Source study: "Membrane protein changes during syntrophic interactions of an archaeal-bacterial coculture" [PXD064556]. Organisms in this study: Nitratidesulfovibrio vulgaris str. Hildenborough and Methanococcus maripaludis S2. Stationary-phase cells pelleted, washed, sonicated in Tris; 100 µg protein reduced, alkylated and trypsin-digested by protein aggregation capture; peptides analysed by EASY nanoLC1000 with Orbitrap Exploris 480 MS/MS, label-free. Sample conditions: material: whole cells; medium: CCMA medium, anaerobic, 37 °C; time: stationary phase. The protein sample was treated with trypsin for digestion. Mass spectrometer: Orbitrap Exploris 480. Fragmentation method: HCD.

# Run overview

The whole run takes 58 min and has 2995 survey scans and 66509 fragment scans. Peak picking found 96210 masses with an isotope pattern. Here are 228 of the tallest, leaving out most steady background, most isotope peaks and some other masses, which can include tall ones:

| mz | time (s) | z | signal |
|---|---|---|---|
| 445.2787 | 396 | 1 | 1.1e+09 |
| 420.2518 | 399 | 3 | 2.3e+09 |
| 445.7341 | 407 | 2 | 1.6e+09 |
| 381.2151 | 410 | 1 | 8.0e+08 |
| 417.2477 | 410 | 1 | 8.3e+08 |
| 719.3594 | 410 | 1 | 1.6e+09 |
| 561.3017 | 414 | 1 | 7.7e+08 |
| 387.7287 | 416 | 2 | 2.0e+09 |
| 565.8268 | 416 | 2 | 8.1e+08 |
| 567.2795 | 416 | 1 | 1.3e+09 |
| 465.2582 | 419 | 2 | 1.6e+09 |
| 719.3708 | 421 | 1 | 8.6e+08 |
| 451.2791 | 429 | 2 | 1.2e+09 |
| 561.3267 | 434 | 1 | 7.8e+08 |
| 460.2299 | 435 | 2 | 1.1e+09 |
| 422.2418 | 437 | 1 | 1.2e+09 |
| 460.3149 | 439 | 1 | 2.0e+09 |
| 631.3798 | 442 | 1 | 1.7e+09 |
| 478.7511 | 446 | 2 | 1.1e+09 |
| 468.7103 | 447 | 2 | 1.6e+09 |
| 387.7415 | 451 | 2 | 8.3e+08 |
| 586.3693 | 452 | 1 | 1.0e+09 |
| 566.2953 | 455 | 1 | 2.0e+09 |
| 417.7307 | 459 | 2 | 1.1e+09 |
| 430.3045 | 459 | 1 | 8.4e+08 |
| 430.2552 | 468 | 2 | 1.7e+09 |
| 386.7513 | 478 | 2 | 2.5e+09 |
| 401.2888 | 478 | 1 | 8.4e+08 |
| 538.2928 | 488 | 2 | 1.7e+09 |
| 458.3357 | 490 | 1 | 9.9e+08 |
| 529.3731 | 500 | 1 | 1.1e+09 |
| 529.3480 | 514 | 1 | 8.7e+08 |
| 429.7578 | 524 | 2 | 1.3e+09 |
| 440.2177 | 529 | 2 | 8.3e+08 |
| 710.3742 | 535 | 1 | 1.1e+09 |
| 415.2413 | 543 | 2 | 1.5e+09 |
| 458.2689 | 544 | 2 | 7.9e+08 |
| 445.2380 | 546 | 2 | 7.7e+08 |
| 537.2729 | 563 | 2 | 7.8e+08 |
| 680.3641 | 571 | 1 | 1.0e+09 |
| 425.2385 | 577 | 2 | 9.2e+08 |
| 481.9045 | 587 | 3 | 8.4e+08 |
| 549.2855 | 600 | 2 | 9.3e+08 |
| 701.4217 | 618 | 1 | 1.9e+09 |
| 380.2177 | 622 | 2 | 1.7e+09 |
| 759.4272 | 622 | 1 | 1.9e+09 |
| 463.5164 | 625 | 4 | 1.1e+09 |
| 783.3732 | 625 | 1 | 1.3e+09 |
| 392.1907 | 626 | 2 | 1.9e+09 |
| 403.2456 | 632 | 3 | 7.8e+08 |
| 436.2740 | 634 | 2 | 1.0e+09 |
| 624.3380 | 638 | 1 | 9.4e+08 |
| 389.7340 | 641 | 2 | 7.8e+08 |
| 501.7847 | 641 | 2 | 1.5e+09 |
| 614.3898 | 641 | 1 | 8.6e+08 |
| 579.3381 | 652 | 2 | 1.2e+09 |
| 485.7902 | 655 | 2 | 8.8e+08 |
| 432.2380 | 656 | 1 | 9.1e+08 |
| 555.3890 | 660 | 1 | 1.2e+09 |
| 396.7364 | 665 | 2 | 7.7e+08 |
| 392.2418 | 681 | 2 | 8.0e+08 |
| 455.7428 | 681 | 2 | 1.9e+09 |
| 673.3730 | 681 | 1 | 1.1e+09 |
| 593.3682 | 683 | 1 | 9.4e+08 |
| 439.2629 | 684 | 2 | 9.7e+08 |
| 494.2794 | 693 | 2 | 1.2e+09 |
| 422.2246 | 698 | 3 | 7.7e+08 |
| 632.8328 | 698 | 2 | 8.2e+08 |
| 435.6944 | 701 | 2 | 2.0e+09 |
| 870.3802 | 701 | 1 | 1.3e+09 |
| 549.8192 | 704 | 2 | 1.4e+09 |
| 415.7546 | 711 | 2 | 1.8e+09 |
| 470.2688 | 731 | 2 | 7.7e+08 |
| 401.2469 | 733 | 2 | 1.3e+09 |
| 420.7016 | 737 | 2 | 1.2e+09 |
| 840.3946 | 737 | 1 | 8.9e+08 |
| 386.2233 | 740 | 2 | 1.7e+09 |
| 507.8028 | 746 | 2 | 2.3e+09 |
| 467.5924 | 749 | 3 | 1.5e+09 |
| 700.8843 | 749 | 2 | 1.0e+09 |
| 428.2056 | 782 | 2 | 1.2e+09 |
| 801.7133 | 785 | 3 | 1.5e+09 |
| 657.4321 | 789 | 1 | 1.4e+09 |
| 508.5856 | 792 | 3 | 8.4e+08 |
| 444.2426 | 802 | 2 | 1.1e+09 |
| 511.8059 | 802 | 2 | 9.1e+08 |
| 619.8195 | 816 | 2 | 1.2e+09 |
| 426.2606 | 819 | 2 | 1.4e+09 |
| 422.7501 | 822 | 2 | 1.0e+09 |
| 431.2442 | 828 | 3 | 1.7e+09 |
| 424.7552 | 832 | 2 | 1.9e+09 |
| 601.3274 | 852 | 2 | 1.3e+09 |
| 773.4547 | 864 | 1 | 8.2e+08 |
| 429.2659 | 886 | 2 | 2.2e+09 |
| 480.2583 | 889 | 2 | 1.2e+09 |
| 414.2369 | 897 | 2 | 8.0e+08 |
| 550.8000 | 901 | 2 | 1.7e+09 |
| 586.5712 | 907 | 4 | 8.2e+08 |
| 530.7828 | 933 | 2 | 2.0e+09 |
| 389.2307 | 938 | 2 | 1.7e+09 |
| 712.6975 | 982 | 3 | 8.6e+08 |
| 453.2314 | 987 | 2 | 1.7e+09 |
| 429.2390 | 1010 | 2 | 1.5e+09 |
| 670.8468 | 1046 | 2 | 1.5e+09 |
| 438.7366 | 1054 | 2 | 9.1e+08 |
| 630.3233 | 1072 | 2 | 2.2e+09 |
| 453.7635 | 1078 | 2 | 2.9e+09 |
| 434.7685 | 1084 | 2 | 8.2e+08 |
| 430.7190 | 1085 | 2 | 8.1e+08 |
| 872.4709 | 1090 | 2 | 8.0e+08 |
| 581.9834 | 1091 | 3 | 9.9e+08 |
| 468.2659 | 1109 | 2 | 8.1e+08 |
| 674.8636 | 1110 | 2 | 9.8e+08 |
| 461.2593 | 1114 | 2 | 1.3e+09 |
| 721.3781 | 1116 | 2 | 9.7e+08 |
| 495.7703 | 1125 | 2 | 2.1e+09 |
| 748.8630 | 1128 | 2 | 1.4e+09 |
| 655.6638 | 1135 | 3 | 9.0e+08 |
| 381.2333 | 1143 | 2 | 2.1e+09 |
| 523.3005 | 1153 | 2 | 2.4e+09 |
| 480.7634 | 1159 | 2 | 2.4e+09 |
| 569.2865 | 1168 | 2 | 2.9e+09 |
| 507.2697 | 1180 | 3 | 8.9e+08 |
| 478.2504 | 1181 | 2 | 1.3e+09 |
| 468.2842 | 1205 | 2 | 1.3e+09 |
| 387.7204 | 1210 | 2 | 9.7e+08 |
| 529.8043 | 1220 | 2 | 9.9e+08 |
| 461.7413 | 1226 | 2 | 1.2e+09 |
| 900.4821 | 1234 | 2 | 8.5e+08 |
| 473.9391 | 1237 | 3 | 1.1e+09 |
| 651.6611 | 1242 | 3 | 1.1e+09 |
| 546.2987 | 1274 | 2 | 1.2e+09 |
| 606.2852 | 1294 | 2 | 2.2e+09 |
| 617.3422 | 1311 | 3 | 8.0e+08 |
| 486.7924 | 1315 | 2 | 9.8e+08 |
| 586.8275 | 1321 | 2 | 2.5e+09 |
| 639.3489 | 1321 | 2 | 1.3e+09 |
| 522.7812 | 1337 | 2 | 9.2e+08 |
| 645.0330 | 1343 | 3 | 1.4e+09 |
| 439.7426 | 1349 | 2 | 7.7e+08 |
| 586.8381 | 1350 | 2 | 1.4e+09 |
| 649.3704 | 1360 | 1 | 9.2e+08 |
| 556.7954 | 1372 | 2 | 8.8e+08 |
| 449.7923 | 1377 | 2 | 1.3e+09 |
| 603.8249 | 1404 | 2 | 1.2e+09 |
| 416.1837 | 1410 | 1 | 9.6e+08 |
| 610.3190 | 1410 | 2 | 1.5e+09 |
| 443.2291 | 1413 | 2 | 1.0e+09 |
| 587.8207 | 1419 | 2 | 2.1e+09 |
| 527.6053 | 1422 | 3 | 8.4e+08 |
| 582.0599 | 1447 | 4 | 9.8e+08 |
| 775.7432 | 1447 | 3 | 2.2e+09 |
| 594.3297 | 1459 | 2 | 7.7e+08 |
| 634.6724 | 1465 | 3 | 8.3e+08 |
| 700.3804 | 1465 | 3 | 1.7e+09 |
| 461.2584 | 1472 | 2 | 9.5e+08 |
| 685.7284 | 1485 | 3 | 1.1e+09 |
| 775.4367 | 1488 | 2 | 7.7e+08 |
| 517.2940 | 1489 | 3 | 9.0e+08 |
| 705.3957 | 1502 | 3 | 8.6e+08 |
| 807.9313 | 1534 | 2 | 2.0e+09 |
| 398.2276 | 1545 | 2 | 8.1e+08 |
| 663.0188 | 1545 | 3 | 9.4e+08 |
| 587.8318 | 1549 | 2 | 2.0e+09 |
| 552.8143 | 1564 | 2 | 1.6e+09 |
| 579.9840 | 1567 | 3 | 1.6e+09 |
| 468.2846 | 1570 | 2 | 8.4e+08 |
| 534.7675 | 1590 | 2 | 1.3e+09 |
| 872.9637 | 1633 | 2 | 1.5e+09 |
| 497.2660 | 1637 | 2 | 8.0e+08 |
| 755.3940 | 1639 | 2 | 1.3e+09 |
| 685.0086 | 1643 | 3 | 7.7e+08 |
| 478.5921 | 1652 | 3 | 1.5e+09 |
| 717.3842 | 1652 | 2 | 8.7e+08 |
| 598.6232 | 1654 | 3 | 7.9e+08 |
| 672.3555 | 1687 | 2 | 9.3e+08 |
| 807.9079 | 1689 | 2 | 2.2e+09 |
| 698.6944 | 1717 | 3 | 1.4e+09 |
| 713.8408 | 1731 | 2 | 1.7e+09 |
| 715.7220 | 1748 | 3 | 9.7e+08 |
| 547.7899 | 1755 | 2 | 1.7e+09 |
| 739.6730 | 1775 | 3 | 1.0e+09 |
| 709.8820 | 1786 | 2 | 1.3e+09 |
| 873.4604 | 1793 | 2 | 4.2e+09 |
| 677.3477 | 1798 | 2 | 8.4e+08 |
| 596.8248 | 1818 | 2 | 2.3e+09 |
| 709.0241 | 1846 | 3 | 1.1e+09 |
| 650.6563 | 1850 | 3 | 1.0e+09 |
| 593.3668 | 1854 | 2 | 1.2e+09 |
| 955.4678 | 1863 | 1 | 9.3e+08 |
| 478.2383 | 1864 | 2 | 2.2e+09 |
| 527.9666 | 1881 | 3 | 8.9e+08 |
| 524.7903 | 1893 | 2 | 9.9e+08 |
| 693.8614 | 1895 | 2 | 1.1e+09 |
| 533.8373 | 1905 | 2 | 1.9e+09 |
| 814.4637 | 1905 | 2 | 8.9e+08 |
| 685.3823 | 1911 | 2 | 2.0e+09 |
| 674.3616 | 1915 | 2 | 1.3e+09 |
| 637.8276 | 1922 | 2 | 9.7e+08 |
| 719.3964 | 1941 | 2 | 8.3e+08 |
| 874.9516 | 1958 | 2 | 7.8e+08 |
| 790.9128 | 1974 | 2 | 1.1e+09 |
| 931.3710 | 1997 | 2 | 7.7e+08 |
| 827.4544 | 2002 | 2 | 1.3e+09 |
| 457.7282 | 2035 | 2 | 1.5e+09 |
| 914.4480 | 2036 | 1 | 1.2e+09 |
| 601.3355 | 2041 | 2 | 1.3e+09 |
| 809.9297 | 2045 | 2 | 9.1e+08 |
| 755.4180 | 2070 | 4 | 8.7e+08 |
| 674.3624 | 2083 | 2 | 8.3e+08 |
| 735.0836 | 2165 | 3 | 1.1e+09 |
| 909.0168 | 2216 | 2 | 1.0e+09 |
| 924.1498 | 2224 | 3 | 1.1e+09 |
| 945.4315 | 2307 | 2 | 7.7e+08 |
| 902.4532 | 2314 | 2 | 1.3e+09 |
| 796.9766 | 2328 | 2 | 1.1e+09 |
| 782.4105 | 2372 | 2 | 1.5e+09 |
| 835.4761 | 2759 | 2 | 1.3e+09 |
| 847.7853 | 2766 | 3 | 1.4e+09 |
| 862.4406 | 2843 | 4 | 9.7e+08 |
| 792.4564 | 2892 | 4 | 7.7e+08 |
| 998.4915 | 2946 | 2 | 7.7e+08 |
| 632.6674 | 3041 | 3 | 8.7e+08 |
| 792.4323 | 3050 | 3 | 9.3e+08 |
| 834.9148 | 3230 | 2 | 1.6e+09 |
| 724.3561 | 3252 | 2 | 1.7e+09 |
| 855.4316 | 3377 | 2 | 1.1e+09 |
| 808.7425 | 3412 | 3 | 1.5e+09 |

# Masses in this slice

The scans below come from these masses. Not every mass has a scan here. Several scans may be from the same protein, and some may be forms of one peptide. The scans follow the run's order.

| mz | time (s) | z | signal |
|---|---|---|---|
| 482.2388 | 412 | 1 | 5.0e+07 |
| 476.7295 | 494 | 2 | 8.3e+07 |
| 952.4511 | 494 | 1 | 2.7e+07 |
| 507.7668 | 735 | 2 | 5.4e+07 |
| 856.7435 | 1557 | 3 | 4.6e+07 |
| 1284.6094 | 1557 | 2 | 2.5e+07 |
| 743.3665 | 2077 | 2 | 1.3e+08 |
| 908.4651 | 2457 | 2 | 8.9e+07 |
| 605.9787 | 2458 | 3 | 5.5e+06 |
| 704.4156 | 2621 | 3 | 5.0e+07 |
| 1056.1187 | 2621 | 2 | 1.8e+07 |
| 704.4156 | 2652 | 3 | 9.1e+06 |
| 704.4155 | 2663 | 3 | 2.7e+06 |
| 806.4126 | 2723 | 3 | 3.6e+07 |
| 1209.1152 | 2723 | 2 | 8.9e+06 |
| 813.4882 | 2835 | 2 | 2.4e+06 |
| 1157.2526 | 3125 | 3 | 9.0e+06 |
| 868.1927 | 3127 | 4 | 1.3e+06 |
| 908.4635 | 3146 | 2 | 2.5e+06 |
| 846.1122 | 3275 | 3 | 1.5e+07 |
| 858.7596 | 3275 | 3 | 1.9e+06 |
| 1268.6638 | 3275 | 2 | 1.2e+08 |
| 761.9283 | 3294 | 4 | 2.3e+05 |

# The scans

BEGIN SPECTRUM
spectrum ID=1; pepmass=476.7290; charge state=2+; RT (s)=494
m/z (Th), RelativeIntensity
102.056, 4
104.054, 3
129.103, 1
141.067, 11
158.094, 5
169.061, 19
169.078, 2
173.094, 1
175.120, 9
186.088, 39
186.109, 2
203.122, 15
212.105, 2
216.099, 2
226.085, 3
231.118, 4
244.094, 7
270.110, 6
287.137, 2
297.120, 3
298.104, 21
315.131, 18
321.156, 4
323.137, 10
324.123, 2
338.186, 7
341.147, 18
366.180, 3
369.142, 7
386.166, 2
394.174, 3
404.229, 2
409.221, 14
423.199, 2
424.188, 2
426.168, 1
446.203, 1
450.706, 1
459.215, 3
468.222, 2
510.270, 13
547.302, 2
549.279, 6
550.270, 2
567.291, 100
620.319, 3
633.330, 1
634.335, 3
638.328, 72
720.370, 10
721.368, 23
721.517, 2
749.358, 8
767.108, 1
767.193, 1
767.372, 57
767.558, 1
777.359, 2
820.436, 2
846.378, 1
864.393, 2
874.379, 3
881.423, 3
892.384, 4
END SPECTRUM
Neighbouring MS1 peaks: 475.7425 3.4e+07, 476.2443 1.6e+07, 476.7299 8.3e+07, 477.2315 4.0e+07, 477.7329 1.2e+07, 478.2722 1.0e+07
Explained peaks:
175.12  y1
338.19  y2
409.22  y3
510.27  y4
567.29  y5
638.33  y6
767.37  y7
881.42  y8
186.09  b2
315.13  b3
386.17  b4
321.16  y2-NH3
549.28  y5-H2O
550.27  y5-NH3
620.32  y6-H2O
749.36  y7-H2O
864.39  y8-NH3
169.06  b2-NH3
297.12  b3-H2O
298.10  b3-NH3
369.14  b4-NH3
426.17  b5-NH3
158.09  a2
287.14  a3
468.22  p-NH3 2+
173.09  int. TA
216.10  int. NE-CO
226.09  int. NE-H2O
244.09  int. NE
102.06  immonium E
Call: ANEAGTAYR (99%)

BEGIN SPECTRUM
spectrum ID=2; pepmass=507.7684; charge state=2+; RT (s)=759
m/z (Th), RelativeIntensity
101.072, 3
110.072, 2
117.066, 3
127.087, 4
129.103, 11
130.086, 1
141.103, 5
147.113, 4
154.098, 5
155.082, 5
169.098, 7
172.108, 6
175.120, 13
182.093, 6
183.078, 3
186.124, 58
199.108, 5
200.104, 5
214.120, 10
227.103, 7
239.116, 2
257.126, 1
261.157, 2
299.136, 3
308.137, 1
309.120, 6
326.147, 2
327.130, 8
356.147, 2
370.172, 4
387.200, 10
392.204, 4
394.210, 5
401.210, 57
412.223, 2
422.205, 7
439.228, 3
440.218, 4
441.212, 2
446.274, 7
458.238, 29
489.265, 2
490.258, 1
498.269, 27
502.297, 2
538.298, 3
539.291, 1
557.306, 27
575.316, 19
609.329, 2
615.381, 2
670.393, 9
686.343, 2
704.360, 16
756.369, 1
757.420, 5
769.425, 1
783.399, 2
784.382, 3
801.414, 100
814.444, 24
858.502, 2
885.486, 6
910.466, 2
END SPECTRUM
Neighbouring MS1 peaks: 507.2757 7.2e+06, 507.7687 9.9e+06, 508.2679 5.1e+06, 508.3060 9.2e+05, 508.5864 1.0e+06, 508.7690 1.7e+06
Explained peaks:
175.12  y1
446.27  y4
575.32  y5
704.36  y6
801.41  y7
401.21  y7 2+
214.12  b2
440.22  b4
557.31  y5-H2O
783.40  y7-H2O
784.38  y7-NH3
392.20  y7-H2O 2+
422.21  b4-H2O
186.12  a2
412.22  a4
199.11  int. PE-CO
227.10  int. PE
356.15  int. PEE
Call: NVPEEGTIR (99%)
Probably co-isolated: GVDKLANAVK (2+, m/z 507.80): y1 147.11, y5 502.30, y6 615.38, b8 769.43, y8 858.50

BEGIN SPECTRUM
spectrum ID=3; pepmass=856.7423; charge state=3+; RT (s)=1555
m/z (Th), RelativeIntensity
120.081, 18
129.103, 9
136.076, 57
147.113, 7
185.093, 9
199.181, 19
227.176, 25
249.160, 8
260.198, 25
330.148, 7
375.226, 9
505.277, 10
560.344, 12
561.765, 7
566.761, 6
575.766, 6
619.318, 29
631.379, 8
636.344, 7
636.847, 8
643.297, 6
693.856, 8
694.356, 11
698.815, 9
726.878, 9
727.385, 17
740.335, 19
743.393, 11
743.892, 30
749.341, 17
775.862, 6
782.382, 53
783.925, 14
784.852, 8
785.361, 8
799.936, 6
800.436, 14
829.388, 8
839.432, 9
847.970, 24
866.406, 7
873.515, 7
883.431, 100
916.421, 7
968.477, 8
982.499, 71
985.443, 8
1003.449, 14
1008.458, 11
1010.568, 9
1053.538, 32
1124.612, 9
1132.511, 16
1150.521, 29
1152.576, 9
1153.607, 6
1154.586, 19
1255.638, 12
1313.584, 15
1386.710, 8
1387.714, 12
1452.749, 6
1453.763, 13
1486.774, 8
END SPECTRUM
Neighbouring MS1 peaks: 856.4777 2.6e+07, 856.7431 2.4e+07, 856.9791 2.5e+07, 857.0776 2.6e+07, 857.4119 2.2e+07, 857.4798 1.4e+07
Explained peaks:
505.28  y4
619.32  y5
782.38  y6
883.43  y7
982.50  y8
1053.54  y9
1154.59  y10
1255.64  y11
829.39  b7
916.42  b8
1003.45  b9
1150.52  b10
575.77  b10 2+
1313.58  b11
866.41  y7-NH3
985.44  b9-H2O
1132.51  b10-H2O
566.76  b10-H2O 2+
698.82  b12-H2O 2+
749.34  b13-H2O 2+
784.85  b14-H2O 2+
249.16  a2
120.08  immonium F
136.08  immonium Y
785.36  b14-H2O 2+ 13C
Call: YLSAHEQSSFYTTAVTYNTQTR (99%)
Probably co-isolated: ILVDFNHELAGKDLK (2+, m/z 856.48): y1 147.11, b2 227.18, y2 260.20, y3 375.23, y5 560.34, y6 631.38, y9 1010.57, y10 1124.61, y12 1386.71, b13 1452.75

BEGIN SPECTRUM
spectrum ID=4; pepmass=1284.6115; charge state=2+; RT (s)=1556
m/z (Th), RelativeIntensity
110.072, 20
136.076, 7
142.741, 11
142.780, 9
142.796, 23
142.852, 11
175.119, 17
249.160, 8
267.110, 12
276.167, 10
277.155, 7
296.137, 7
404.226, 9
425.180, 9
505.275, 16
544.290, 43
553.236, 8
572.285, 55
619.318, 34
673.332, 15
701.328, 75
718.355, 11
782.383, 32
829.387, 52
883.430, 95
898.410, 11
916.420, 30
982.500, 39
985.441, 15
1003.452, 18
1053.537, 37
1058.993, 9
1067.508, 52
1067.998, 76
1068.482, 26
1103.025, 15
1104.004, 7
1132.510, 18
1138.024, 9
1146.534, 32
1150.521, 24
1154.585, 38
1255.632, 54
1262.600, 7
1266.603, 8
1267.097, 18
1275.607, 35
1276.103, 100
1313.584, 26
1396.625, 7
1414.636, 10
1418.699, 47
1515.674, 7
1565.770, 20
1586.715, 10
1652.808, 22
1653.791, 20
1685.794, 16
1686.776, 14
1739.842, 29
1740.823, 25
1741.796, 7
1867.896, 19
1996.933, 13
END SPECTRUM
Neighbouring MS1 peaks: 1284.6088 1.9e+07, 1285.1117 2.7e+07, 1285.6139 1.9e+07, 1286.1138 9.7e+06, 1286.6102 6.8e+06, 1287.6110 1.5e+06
The same neutral mass as scan 3, at another charge and at about the same time. The peaks in common include scan 3's y4, y5, y6, y7, y8, y9, y10 and y11.
Explained peaks:
175.12  y1
276.17  y2
404.23  y3
505.28  y4
619.32  y5
782.38  y6
883.43  y7
982.50  y8
1053.54  y9
1154.59  y10
1255.63  y11
1418.70  y12
1565.77  y13
1652.81  y14
1739.84  y15
1867.90  y16
1996.93  y17
1067.51  y18 2+
1103.03  y19 2+
1146.53  y20 2+
277.16  b2
572.29  b5
701.33  b6
829.39  b7
916.42  b8
1003.45  b9
1150.52  b10
1313.58  b11
1414.64  b12
1515.67  b13
1586.72  b14
1685.79  b15
1058.99  y18-NH3 2+
898.41  b8-H2O
985.44  b9-H2O
1132.51  b10-H2O
1396.63  b12-H2O
1138.02  b20-H2O 2+
249.16  a2
544.29  a5
673.33  a6
1275.61  p-H2O 2+
1276.10  p-NH3 2+
267.11  int. HE
296.14  int. SAH
425.18  int. SAHE
110.07  immonium H
136.08  immonium Y
Call: YLSAHEQSSFYTTAVTYNTQTR (99%)

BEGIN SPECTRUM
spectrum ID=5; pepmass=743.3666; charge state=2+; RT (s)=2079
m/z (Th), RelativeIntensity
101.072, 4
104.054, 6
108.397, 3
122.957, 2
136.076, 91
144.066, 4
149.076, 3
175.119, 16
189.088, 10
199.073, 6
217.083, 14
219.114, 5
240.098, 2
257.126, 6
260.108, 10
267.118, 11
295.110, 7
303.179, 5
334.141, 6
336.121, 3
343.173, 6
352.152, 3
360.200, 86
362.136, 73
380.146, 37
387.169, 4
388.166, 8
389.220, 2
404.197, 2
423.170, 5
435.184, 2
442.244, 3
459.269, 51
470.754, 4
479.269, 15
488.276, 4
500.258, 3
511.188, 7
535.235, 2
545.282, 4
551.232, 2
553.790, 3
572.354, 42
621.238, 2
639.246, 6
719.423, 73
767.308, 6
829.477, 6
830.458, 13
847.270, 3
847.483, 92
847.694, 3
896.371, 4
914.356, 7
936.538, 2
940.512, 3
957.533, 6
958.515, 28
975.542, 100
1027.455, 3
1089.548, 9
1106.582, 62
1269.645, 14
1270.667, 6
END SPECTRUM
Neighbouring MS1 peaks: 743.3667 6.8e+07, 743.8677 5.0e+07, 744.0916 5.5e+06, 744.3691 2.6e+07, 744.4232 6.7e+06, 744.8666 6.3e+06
Explained peaks:
175.12  y1
303.18  y2
360.20  y3
459.27  y4
572.35  y5
719.42  y6
847.48  y7
975.54  y8
488.28  y8 2+
1106.58  y9
553.79  y9 2+
1269.65  y10
217.08  b2
380.15  b3
511.19  b4
639.25  b5
767.31  b6
1027.46  b8
343.17  y3-NH3
442.24  y4-NH3
830.46  y7-NH3
958.52  y8-NH3
1089.55  y9-NH3
545.28  y9-NH3 2+
199.07  b2-H2O
362.14  b3-H2O
621.24  b5-H2O
896.37  b7-H2O
189.09  a2
352.15  a3
257.13  int. QQ
260.11  int. MQ
267.12  int. YM-CO
295.11  int. YM
388.17  int. MQQ
389.22  int. QFL
404.20  int. QQF
423.17  int. YMQ
535.24  int. MQQF
551.23  int. YMQQ
101.07  immonium Q
104.05  immonium M
136.08  immonium Y
Call: DTYMQQFLVGQR (99%)

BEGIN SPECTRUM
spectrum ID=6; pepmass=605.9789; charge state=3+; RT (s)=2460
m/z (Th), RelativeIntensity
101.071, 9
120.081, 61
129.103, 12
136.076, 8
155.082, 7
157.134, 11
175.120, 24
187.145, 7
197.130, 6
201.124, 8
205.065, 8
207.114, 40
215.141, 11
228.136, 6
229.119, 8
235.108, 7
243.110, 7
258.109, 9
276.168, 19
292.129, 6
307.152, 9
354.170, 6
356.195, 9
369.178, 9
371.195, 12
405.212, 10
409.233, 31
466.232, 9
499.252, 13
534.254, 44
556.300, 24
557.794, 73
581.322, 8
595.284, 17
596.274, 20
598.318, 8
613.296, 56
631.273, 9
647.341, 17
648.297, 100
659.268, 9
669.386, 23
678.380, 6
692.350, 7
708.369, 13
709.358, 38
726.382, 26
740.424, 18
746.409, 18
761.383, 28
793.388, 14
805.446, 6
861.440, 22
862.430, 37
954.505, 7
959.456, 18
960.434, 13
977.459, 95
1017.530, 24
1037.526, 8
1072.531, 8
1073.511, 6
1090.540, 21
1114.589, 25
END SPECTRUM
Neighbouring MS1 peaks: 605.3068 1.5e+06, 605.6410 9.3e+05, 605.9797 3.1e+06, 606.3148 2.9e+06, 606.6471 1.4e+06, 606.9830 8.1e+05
Explained peaks:
175.12  y1
276.17  y2
405.21  y3
534.25  y4
648.30  y5
761.38  y6
862.43  y7
977.46  y8
1090.54  y9
258.11  b2
371.20  b3
499.25  b4
613.30  b5
726.38  b6
631.27  y5-NH3
959.46  y8-H2O
960.43  y8-NH3
1072.53  y9-H2O
1073.51  y9-NH3
354.17  b3-NH3
595.28  b5-H2O
596.27  b5-NH3
708.37  b6-H2O
709.36  b6-NH3
1037.53  b9-H2O
101.07  a1
187.15  int. TL-CO
197.13  int. TL-H2O
201.12  int. LD-CO
215.14  int. TL
228.14  int. NL
229.12  int. LD
243.11  int. QN
356.20  int. LQN
Call: QELQNLLDTLNEETR (99%)

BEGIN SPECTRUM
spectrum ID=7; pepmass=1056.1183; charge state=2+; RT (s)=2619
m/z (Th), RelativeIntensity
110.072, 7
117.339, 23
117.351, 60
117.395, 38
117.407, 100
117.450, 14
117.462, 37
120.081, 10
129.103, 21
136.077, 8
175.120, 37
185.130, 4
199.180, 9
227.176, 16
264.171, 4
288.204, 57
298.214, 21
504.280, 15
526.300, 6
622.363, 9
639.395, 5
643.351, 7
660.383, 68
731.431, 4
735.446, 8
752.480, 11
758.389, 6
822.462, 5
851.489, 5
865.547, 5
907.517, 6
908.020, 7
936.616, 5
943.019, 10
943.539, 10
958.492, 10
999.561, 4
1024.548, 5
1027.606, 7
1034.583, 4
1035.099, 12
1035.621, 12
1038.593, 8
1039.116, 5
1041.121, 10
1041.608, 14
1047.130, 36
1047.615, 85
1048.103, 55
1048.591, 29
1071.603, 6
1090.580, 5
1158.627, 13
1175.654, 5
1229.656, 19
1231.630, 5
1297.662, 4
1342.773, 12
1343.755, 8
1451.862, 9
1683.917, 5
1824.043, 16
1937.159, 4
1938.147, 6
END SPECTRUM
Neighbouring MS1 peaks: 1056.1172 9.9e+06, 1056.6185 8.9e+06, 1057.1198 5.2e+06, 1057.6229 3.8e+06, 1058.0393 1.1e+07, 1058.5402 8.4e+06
Explained peaks:
175.12  y1
288.20  y2
504.28  y4
660.38  y5
1175.65  y10
822.46  y15 2+
907.52  y17 2+
943.02  y18 2+
999.56  y19 2+
227.18  b2
298.21  b3
639.40  b7
752.48  b8
865.55  b9
1451.86  b15
1824.04  b18
643.35  y5-NH3
758.39  y6-NH3
958.49  y8-NH3
1071.60  y9-NH3
1158.63  y10-NH3
1229.66  y11-NH3
1683.92  y16-NH3
622.36  b7-NH3
735.45  b8-NH3
199.18  a2
1047.13  p-H2O 2+
1047.62  p-NH3 2+
185.13  int. LA
908.02  y17 2+ 13C
Call: LLALGGNLLASLSIDRSELR (99%)

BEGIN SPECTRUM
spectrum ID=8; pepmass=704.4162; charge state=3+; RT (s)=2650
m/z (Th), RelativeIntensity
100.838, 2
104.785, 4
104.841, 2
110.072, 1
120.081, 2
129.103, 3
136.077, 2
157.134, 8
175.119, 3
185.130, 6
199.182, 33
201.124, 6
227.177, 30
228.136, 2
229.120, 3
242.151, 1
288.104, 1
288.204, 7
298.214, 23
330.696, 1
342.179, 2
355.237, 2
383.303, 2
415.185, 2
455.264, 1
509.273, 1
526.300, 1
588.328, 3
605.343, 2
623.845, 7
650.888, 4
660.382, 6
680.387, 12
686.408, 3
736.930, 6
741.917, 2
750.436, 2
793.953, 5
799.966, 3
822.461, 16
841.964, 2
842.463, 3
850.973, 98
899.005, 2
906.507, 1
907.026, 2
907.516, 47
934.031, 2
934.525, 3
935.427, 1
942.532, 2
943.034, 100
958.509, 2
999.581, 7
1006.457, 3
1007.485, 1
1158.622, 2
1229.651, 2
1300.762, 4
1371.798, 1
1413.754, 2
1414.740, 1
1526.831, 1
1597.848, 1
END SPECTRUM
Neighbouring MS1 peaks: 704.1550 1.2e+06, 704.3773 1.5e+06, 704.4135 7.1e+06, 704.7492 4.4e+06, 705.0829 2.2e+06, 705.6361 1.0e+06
Same neutral mass as scan 7, at another charge. Recurring here: scan 7's b3, y1, y2, y5, y15 2+, y17 2+, y18 2+ and y19 2+.
Explained peaks:
175.12  y1
288.20  y2
660.38  y5
330.70  y5 2+
588.33  y10 2+
623.85  y11 2+
680.39  y12 2+
736.93  y13 2+
793.95  y14 2+
822.46  y15 2+
850.97  y16 2+
907.52  y17 2+
605.34  y17 3+
943.03  y18 2+
999.58  y19 2+
227.18  b2
298.21  b3
958.51  y8-NH3
1158.62  y10-NH3
1229.65  y11-NH3
841.96  y16-H2O 2+
842.46  y16-NH3 2+
899.01  y17-NH3 2+
934.03  y18-H2O 2+
934.53  y18-NH3 2+
199.18  a2
157.13  int. LA-CO
185.13  int. LA
201.12  int. SL
228.14  int. NL
229.12  int. ID
242.15  int. ALG
342.18  int. LGGN
355.24  int. LALG
Call: LLALGGNLLASLSIDRSELR (99%)

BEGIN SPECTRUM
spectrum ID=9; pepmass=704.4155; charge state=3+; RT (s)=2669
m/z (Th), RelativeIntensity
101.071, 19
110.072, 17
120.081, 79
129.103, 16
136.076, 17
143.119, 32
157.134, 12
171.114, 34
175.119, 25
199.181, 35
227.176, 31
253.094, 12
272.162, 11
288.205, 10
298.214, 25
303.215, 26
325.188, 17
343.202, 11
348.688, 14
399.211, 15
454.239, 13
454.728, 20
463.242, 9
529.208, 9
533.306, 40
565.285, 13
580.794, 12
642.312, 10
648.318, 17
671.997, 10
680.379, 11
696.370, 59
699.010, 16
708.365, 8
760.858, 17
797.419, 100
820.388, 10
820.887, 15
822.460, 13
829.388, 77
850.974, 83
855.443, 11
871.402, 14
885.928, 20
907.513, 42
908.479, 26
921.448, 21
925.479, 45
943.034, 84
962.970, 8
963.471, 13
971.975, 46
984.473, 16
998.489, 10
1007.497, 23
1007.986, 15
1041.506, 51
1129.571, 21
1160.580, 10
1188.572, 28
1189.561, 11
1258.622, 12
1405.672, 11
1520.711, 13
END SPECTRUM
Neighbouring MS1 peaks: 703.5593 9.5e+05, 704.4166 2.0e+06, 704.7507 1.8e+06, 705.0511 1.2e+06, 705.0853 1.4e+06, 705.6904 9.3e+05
Same precursor as scan 8 and at about the same time. The peaks in common include that scan's b3, y1, y2, y12 2+, y15 2+, y16 2+, y17 2+ and y18 2+.
Explained peaks:
175.12  y1
288.21  y2
680.38  y12 2+
822.46  y15 2+
850.97  y16 2+
907.51  y17 2+
943.03  y18 2+
227.18  b2
298.21  b3
199.18  a2
272.16  int. LAS
Call: LLALGGNLLASLSIDRSELR (90%)

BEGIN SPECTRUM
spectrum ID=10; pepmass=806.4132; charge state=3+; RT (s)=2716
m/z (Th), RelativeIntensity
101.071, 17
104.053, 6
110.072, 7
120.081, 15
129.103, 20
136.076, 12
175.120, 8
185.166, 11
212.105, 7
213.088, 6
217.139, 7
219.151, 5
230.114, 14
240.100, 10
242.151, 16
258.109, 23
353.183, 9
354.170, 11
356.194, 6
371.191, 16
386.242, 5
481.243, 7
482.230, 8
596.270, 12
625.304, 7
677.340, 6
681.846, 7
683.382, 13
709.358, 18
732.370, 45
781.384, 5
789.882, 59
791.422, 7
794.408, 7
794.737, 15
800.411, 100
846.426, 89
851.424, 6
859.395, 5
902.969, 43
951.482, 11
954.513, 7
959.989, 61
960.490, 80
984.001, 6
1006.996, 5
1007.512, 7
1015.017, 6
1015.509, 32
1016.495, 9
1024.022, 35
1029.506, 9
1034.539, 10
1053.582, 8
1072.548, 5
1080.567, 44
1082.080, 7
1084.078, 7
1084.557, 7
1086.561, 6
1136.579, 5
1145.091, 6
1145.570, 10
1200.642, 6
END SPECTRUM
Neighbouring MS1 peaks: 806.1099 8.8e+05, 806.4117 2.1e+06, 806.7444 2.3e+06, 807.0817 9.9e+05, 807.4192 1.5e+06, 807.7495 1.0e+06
Compared with scan 6, the neutral mass is about 601.30 Da heavier. The peaks in common include that scan's b2, b3 and y1.
Explained peaks:
175.12  y1
625.30  y10 2+
681.85  y11 2+
732.37  y12 2+
789.88  y13 2+
846.43  y14 2+
902.97  y15 2+
959.99  y16 2+
1024.02  y17 2+
1080.57  y18 2+
1145.09  y19 2+
258.11  b2
371.19  b3
951.48  y16-NH3 2+
1015.02  y17-H2O 2+
1015.51  y17-NH3 2+
1136.58  y19-NH3 2+
240.10  b2-H2O
353.18  b3-H2O
354.17  b3-NH3
481.24  b4-H2O
482.23  b4-NH3
596.27  b5-NH3
709.36  b6-NH3
101.07  a1
230.11  a2
800.41  p-H2O 3+
242.15  int. LQ
356.19  int. LQN
960.49  y16 2+ 13C
Call: QELQNLLDTLNEETRATWSR (99%)

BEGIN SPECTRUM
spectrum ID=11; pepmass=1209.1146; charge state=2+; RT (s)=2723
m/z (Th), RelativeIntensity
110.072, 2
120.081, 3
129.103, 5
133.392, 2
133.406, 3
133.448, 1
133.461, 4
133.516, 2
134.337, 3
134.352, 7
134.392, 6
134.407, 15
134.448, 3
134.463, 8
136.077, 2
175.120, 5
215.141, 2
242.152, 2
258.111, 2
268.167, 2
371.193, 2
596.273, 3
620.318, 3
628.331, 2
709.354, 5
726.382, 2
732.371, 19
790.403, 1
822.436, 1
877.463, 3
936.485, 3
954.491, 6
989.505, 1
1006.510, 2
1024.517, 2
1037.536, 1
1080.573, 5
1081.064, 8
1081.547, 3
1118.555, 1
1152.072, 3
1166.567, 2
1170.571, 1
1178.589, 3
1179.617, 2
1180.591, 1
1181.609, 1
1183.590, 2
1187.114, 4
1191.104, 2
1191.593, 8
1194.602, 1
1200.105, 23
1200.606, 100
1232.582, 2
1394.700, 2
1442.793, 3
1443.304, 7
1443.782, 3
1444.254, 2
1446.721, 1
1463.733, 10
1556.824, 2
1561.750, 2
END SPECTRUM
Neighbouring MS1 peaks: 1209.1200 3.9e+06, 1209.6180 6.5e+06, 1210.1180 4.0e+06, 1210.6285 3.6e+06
The same neutral mass as scan 10, at another charge and at about the same time. Shared peaks include scan 10's b2, b3, y1, y12 2+ and y18 2+.
Explained peaks:
175.12  y1
620.32  y5
877.46  y7
1006.51  y8
1463.73  y12
732.37  y12 2+
1080.57  y18 2+
258.11  b2
371.19  b3
726.38  b6
954.49  b8
1232.58  y10-NH3
1446.72  y12-NH3
1561.75  y13-NH3
596.27  b5-NH3
709.35  b6-NH3
822.44  b7-NH3
936.49  b8-H2O
1037.54  b9-H2O
1394.70  b12-NH3
1200.11  p-H2O 2+
1200.61  p-NH3 2+
215.14  int. TL
242.15  int. LQ
Call: QELQNLLDTLNEETRATWSR (90%)

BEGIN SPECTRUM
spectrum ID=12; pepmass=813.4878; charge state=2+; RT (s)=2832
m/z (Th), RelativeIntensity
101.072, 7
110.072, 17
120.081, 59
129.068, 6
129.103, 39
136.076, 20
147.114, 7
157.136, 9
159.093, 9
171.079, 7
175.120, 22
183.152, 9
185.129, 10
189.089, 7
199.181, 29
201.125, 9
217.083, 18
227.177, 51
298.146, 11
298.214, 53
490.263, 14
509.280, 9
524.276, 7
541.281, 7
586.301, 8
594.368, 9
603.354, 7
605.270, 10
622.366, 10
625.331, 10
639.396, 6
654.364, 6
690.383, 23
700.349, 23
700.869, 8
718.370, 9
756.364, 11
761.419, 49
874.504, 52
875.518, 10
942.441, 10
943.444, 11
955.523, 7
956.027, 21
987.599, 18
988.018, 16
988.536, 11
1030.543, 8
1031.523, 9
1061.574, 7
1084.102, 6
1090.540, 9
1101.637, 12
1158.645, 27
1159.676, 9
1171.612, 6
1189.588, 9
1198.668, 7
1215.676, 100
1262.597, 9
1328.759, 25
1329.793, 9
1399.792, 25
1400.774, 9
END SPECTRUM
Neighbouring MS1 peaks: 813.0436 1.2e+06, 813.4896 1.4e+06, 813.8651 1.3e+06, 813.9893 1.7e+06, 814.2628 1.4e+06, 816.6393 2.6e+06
Relative to scan 7, the neutral mass is about 485.26 Da lighter. Recurring here: scan 7's b2, b3 and y1. Shifted by that mass: that scan's y10 to 690.38 (y6 here).
Explained peaks:
175.12  y1
490.26  y4
603.35  y5
690.38  y6
761.42  y7
874.50  y8
987.60  y9
1101.64  y10
1158.65  y11
1215.68  y12
1328.76  y13
1399.79  y14
227.18  b2
298.21  b3
622.37  b7-NH3
199.18  a2
157.14  int. LA-CO
185.13  int. LA
201.13  int. SL
Call: LLALGGNLLASLSIDR (99%)

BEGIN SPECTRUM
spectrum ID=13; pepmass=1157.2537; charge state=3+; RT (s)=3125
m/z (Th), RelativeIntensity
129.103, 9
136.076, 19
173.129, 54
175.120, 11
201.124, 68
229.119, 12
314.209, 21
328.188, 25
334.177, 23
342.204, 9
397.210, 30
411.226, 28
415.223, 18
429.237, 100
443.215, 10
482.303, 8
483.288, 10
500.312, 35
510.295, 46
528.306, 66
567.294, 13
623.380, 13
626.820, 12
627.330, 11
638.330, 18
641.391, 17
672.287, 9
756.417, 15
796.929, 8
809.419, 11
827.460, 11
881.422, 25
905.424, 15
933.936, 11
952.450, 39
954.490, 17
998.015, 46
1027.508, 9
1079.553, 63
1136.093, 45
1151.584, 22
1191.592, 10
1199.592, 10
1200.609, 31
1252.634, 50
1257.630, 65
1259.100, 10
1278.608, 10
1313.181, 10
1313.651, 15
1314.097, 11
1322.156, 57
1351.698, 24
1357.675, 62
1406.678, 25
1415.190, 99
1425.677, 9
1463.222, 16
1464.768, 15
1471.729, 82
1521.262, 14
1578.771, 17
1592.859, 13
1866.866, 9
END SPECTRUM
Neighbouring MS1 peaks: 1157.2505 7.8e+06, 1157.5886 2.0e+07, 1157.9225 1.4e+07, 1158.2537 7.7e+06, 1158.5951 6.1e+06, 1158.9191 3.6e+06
Compared with scan 1, this peptide measures about 2517.30 Da heavier. Recurring here: that scan's y1, y5, y6 and y8.
Explained peaks:
175.12  y1
567.29  y5
638.33  y6
881.42  y8
952.45  y9
1151.58  y11
1252.63  y12
626.82  y12 2+
1351.70  y13
1464.77  y14
1592.86  y15
796.93  y15 2+
954.49  y18 2+
998.02  y19 2+
1079.55  y20 2+
1136.09  y21 2+
1200.61  y22 2+
1257.63  y23 2+
1322.16  y24 2+
1357.68  y25 2+
1415.19  y26 2+
1471.73  y27 2+
1521.26  y28 2+
1578.77  y29 2+
201.12  b2
314.21  b3
429.24  b4
528.31  b5
641.39  b6
756.42  b7
827.46  b8
1199.59  b11
1191.59  y22-H2O 2+
1313.65  y24-NH3 2+
1406.68  y26-NH3 2+
1463.22  y27-NH3 2+
411.23  b4-H2O
510.30  b5-H2O
623.38  b6-H2O
173.13  a2
500.31  a5
229.12  int. LD
328.19  int. LDV
342.20  int. LLD
443.22  int. DVLD
136.08  immonium Y
Call: SLLDVLDAENELYSSEVQLVTAKANEAGTAYR (99%)

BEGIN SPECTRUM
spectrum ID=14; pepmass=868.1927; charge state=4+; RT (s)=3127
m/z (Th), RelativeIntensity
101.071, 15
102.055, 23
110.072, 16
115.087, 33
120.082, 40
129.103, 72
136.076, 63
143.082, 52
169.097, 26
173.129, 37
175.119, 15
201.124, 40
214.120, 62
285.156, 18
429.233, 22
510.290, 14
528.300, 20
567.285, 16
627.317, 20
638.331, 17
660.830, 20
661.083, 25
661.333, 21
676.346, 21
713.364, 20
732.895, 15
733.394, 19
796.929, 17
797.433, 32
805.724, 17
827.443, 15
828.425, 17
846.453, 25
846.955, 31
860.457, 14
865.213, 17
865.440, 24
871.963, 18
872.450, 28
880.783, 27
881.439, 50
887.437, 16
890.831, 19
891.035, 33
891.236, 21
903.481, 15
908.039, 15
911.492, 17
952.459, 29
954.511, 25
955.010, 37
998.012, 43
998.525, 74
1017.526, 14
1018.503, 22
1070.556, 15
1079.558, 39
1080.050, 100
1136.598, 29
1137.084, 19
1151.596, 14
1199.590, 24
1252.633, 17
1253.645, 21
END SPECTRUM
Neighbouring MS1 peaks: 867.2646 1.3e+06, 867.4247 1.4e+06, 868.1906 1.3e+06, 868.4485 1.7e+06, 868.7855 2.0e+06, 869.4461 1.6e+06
The same neutral mass as scan 13, in a different charge state and at about the same time. Shared peaks include that scan's y6, y9, y11, y12, y15 2+, y18 2+, y19 2+ and y20 2+.
Explained peaks:
175.12  y1
567.29  y5
638.33  y6
952.46  y9
1151.60  y11
1252.63  y12
676.35  y13 2+
732.90  y14 2+
796.93  y15 2+
846.45  y16 2+
954.51  y18 2+
998.01  y19 2+
1079.56  y20 2+
201.12  b2
429.23  b4
528.30  b5
827.44  b8
1070.56  b10
1199.59  b11
510.29  b5-H2O
173.13  a2
101.07  immonium Q
102.06  immonium E
136.08  immonium Y
733.39  y14 2+ 13C
797.43  y15 2+ 13C
846.96  y16 2+ 13C
955.01  y18 2+ 13C
1253.65  y12 13C
Call: SLLDVLDAENELYSSEVQLVTAKANEAGTAYR (99%)

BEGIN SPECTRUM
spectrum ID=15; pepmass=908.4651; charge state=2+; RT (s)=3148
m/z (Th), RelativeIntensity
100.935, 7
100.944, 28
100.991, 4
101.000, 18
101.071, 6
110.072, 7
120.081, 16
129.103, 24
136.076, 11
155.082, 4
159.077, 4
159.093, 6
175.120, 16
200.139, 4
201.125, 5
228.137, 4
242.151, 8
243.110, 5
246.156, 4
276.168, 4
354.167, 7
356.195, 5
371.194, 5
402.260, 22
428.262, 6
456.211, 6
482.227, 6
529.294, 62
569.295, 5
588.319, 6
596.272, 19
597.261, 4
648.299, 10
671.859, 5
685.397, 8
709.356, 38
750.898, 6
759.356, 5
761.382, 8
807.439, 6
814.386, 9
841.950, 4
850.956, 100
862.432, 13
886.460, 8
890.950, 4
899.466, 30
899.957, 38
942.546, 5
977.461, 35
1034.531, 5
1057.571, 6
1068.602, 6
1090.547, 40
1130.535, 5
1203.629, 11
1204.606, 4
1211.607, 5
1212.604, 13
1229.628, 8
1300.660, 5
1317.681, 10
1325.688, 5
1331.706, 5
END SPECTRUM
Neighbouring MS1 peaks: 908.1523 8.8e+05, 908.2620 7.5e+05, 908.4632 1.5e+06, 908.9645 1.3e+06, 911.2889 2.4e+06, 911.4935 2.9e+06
Same neutral mass as scan 6, at another charge, but 11 min later. Recurring here: scan 6's b3, y1, y2, y5, y6, y7, y8 and y9.
Explained peaks:
175.12  y1
276.17  y2
648.30  y5
761.38  y6
862.43  y7
977.46  y8
1090.55  y9
1203.63  y10
1317.68  y11
371.19  b3
354.17  b3-NH3
482.23  b4-NH3
596.27  b5-NH3
709.36  b6-NH3
101.07  a1
899.47  p-H2O 2+
899.96  p-NH3 2+
356.20  int. LQN
Call: QELQNLLDTLNEETR (98%)

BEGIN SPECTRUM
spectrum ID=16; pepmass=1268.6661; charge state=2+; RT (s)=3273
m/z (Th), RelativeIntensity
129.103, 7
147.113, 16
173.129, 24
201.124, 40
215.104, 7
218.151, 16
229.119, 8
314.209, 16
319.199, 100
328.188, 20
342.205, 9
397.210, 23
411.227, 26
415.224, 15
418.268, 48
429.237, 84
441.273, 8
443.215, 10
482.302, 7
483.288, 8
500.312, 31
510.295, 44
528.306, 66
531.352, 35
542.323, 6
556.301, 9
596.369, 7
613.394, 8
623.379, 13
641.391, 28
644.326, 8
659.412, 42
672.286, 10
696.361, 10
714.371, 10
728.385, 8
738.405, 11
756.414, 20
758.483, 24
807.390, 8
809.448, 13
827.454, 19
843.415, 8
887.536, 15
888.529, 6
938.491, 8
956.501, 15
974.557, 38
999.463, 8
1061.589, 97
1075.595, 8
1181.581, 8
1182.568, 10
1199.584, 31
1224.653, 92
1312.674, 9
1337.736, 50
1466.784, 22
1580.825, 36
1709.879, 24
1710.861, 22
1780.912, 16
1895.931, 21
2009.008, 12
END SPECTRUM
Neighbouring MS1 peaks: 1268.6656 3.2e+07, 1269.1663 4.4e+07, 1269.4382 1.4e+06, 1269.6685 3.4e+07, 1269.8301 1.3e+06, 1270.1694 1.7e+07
Against scan 13, the neutral mass is about 933.42 Da lighter. The peaks in common include that scan's b2, b3, b4, b5, b6, b7, b8 and b11. Shifted by that mass: that scan's y13 to 418.27 (y4 here), y14 to 531.35 (y5 here).
Explained peaks:
147.11  y1
218.15  y2
319.20  y3
418.27  y4
531.35  y5
659.41  y6
758.48  y7
974.56  y9
1061.59  y10
1224.65  y11
1337.74  y12
1466.78  y13
1580.83  y14
1709.88  y15
1780.91  y16
1895.93  y17
2009.01  y18
201.12  b2
314.21  b3
429.24  b4
528.31  b5
641.39  b6
756.41  b7
827.45  b8
956.50  b9
1199.58  b11
1312.67  b12
129.10  y1-H2O
411.23  b4-H2O
510.30  b5-H2O
623.38  b6-H2O
738.41  b7-H2O
809.45  b8-H2O
938.49  b9-H2O
1181.58  b11-H2O
1182.57  b11-NH3
173.13  a2
500.31  a5
613.39  a6
215.10  int. DV
229.12  int. LD
328.19  int. LDV
342.21  int. LLD
441.27  int. LLDV
443.22  int. DVLD
Call: SLLDVLDAENELYSSEVQLVTAK (99%)

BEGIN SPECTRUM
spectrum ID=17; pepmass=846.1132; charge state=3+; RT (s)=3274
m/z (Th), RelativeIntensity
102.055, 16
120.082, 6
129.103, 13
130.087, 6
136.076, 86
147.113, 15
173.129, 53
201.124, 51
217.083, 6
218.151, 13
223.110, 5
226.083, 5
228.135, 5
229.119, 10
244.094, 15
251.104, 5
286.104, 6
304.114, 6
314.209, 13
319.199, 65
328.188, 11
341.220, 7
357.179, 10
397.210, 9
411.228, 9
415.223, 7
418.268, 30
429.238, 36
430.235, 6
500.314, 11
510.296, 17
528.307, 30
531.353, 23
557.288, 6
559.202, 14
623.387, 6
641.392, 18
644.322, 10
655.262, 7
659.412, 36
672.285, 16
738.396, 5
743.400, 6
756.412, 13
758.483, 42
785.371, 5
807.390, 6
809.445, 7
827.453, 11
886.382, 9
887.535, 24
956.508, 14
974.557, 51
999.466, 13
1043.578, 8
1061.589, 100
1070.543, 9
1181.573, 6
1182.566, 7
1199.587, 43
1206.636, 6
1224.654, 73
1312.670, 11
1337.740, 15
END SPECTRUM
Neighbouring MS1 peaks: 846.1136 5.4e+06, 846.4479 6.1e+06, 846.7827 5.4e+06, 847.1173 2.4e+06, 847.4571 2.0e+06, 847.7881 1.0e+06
The same neutral mass as scan 16, in a different charge state and at about the same time. Shared peaks include that scan's y4, y5, y6, y7, y9, y10, y11 and y12.
Explained peaks:
147.11  y1
218.15  y2
319.20  y3
418.27  y4
531.35  y5
659.41  y6
758.48  y7
974.56  y9
1061.59  y10
1224.65  y11
1337.74  y12
201.12  b2
314.21  b3
429.24  b4
528.31  b5
641.39  b6
756.41  b7
827.45  b8
1070.54  b10
1199.59  b11
1312.67  b12
129.10  y1-H2O
130.09  y1-NH3
1043.58  y10-H2O
1206.64  y11-H2O
411.23  b4-H2O
510.30  b5-H2O
809.45  b8-H2O
1181.57  b11-H2O
1182.57  b11-NH3
173.13  a2
500.31  a5
217.08  int. SE
223.11  int. YS-CO
226.08  int. EN-H2O
228.14  int. VQ
229.12  int. LD
244.09  int. EN
251.10  int. YS
286.10  int. SSE-H2O
304.11  int. SSE
328.19  int. LDV
341.22  int. VQL
357.18  int. NEL
102.06  immonium E
136.08  immonium Y
Call: SLLDVLDAENELYSSEVQLVTAK (99%)

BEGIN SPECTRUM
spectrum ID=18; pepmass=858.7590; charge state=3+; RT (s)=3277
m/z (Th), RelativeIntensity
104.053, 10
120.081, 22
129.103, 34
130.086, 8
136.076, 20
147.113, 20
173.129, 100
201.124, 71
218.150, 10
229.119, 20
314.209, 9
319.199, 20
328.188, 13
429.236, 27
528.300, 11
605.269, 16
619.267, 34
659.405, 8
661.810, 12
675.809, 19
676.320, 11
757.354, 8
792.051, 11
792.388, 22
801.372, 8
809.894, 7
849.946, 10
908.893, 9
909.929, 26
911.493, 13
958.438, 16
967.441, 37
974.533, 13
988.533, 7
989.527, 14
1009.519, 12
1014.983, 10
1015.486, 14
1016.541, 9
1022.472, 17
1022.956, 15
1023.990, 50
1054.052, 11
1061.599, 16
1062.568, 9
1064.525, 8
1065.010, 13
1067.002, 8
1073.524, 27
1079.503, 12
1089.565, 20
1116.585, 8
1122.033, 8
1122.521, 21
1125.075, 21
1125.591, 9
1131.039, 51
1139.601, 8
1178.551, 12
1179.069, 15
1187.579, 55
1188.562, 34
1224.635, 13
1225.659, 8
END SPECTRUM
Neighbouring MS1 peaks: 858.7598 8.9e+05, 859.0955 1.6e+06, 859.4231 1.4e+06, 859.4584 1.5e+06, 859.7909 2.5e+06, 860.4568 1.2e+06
Compared with scan 17, the neutral mass is about 37.94 Da heavier. Recurring here: scan 17's b4, b5, y1, y2, y3, y6, y10 and y11.
Explained peaks:
147.11  y1
218.15  y2
319.20  y3
659.41  y6
1061.60  y10
1224.64  y11
809.89  y14 2+
909.93  y16 2+
967.44  y17 2+
1023.99  y18 2+
1073.52  y19 2+
1131.04  y20 2+
1187.58  y21 2+
792.05  y21 3+
201.12  b2
314.21  b3
429.24  b4
528.30  b5
129.10  y1-H2O
130.09  y1-NH3
801.37  y14-NH3 2+
958.44  y17-H2O 2+
1014.98  y18-H2O 2+
1015.49  y18-NH3 2+
1064.53  y19-H2O 2+
1065.01  y19-NH3 2+
1122.03  y20-H2O 2+
1122.52  y20-NH3 2+
1178.55  y21-H2O 2+
1179.07  y21-NH3 2+
173.13  a2
229.12  int. LD
328.19  int. LDV
136.08  immonium Y
792.39  y21 3+ 13C
Call: SLLDVLDAENELYSSEVQLVTAK with a calcium ion in place of two protons (+37.947 Da) (unlocalised) (90%)

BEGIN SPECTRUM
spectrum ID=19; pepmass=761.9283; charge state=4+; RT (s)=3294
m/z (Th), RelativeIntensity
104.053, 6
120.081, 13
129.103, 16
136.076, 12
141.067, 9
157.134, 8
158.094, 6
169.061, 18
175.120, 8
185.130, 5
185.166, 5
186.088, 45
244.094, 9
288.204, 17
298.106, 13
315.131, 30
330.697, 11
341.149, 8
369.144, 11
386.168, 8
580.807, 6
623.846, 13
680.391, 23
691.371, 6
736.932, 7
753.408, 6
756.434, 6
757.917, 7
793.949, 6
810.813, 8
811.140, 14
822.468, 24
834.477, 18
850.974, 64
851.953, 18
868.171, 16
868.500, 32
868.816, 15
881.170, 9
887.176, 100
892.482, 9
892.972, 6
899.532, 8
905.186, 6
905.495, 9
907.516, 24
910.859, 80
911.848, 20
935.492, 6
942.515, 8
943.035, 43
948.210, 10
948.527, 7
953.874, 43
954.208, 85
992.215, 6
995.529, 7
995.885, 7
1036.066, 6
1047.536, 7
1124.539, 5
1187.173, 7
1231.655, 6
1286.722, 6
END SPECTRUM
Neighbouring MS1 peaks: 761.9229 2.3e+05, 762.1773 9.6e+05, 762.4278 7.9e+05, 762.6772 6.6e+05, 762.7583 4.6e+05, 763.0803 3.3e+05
Compared with scan 8, this peptide measures about 933.46 Da heavier. Shared peaks include scan 8's y11 2+, y12 2+, y13 2+, y14 2+, y15 2+, y16 2+, y17 2+ and y18 2+. Moved by the same mass: scan 8's b3 to 1231.66 (b12 here).
Explained peaks:
175.12  y1
288.20  y2
330.70  y5 2+
623.85  y11 2+
680.39  y12 2+
736.93  y13 2+
793.95  y14 2+
822.47  y15 2+
850.97  y16 2+
907.52  y17 2+
943.04  y18 2+
756.43  y21 3+
810.81  y22 3+
834.48  y23 3+
868.17  y24 3+
887.18  y25 3+
910.86  y26 3+
953.87  y27 3+
186.09  b2
315.13  b3
386.17  b4
1047.54  b10
580.81  b11 2+
1231.66  b12
169.06  b2-NH3
298.11  b3-NH3
369.14  b4-NH3
158.09  a2
157.13  int. LA-CO
185.13  int. LA
244.09  int. NE
136.08  immonium Y
868.50  y24 3+ 13C
954.21  y27 3+ 13C
Call: ANEAGTAYRLLALGGNLLASLSIDRSELR (90%)

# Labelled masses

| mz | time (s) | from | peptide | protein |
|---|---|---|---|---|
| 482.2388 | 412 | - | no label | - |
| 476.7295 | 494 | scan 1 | ANEAGTAYR | Type I secretion outer membrane protein, TolC family (Q72DB6) |
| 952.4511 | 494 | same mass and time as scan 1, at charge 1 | ANEAGTAYR | Type I secretion outer membrane protein, TolC family (Q72DB6) |
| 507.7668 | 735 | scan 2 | NVPEEGTIR | Type I secretion outer membrane protein, TolC family (Q72DB6) |
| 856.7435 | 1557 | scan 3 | YLSAHEQSSFYTTAVTYNTQTR | Type I secretion outer membrane protein, TolC family (Q72DB6) |
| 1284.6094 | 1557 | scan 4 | YLSAHEQSSFYTTAVTYNTQTR | Type I secretion outer membrane protein, TolC family (Q72DB6) |
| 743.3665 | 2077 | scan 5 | DTYMQQFLVGQR | Type I secretion outer membrane protein, TolC family (Q72DB6) |
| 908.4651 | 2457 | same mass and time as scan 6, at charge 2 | QELQNLLDTLNEETR | Type I secretion outer membrane protein, TolC family (Q72DB6) |
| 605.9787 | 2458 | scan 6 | QELQNLLDTLNEETR | Type I secretion outer membrane protein, TolC family (Q72DB6) |
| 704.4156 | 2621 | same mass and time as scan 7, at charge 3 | LLALGGNLLASLSIDRSELR | Type I secretion outer membrane protein, TolC family (Q72DB6) |
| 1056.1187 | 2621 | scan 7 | LLALGGNLLASLSIDRSELR | Type I secretion outer membrane protein, TolC family (Q72DB6) |
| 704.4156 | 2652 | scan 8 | LLALGGNLLASLSIDRSELR | Type I secretion outer membrane protein, TolC family (Q72DB6) |
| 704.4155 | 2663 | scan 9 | LLALGGNLLASLSIDRSELR | Type I secretion outer membrane protein, TolC family (Q72DB6) |
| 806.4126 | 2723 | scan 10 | QELQNLLDTLNEETRATWSR | Type I secretion outer membrane protein, TolC family (Q72DB6) |
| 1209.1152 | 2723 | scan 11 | QELQNLLDTLNEETRATWSR | Type I secretion outer membrane protein, TolC family (Q72DB6) |
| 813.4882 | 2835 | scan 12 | LLALGGNLLASLSIDR | Type I secretion outer membrane protein, TolC family (Q72DB6) |
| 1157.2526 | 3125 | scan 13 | SLLDVLDAENELYSSEVQLVTAKANEAGTAYR | Type I secretion outer membrane protein, TolC family (Q72DB6) |
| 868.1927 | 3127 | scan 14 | SLLDVLDAENELYSSEVQLVTAKANEAGTAYR | Type I secretion outer membrane protein, TolC family (Q72DB6) |
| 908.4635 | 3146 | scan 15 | QELQNLLDTLNEETR | Type I secretion outer membrane protein, TolC family (Q72DB6) |
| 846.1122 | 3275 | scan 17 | SLLDVLDAENELYSSEVQLVTAK | Type I secretion outer membrane protein, TolC family (Q72DB6) |
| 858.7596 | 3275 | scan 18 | SLLDVLDAENELYSSEVQLVTAK and a calcium ion in place of two protons (+37.947 Da), position not fixed by the fragments | Type I secretion outer membrane protein, TolC family (Q72DB6) |
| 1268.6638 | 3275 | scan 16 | SLLDVLDAENELYSSEVQLVTAK | Type I secretion outer membrane protein, TolC family (Q72DB6) |
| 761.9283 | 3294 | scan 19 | ANEAGTAYRLLALGGNLLASLSIDRSELR | Type I secretion outer membrane protein, TolC family (Q72DB6) |

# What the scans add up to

- Scans 1, 2, 3, 4, 5, 6, 7, 8, 9, 10, 11, 12, 13, 14, 15, 16, 17, 18 and 19: 11 peptides of Type I secretion outer membrane protein, TolC family (DVU_1013, Q72DB6, Nitratidesulfovibrio vulgaris). These scans cover residues 342-456 of its 456 residues.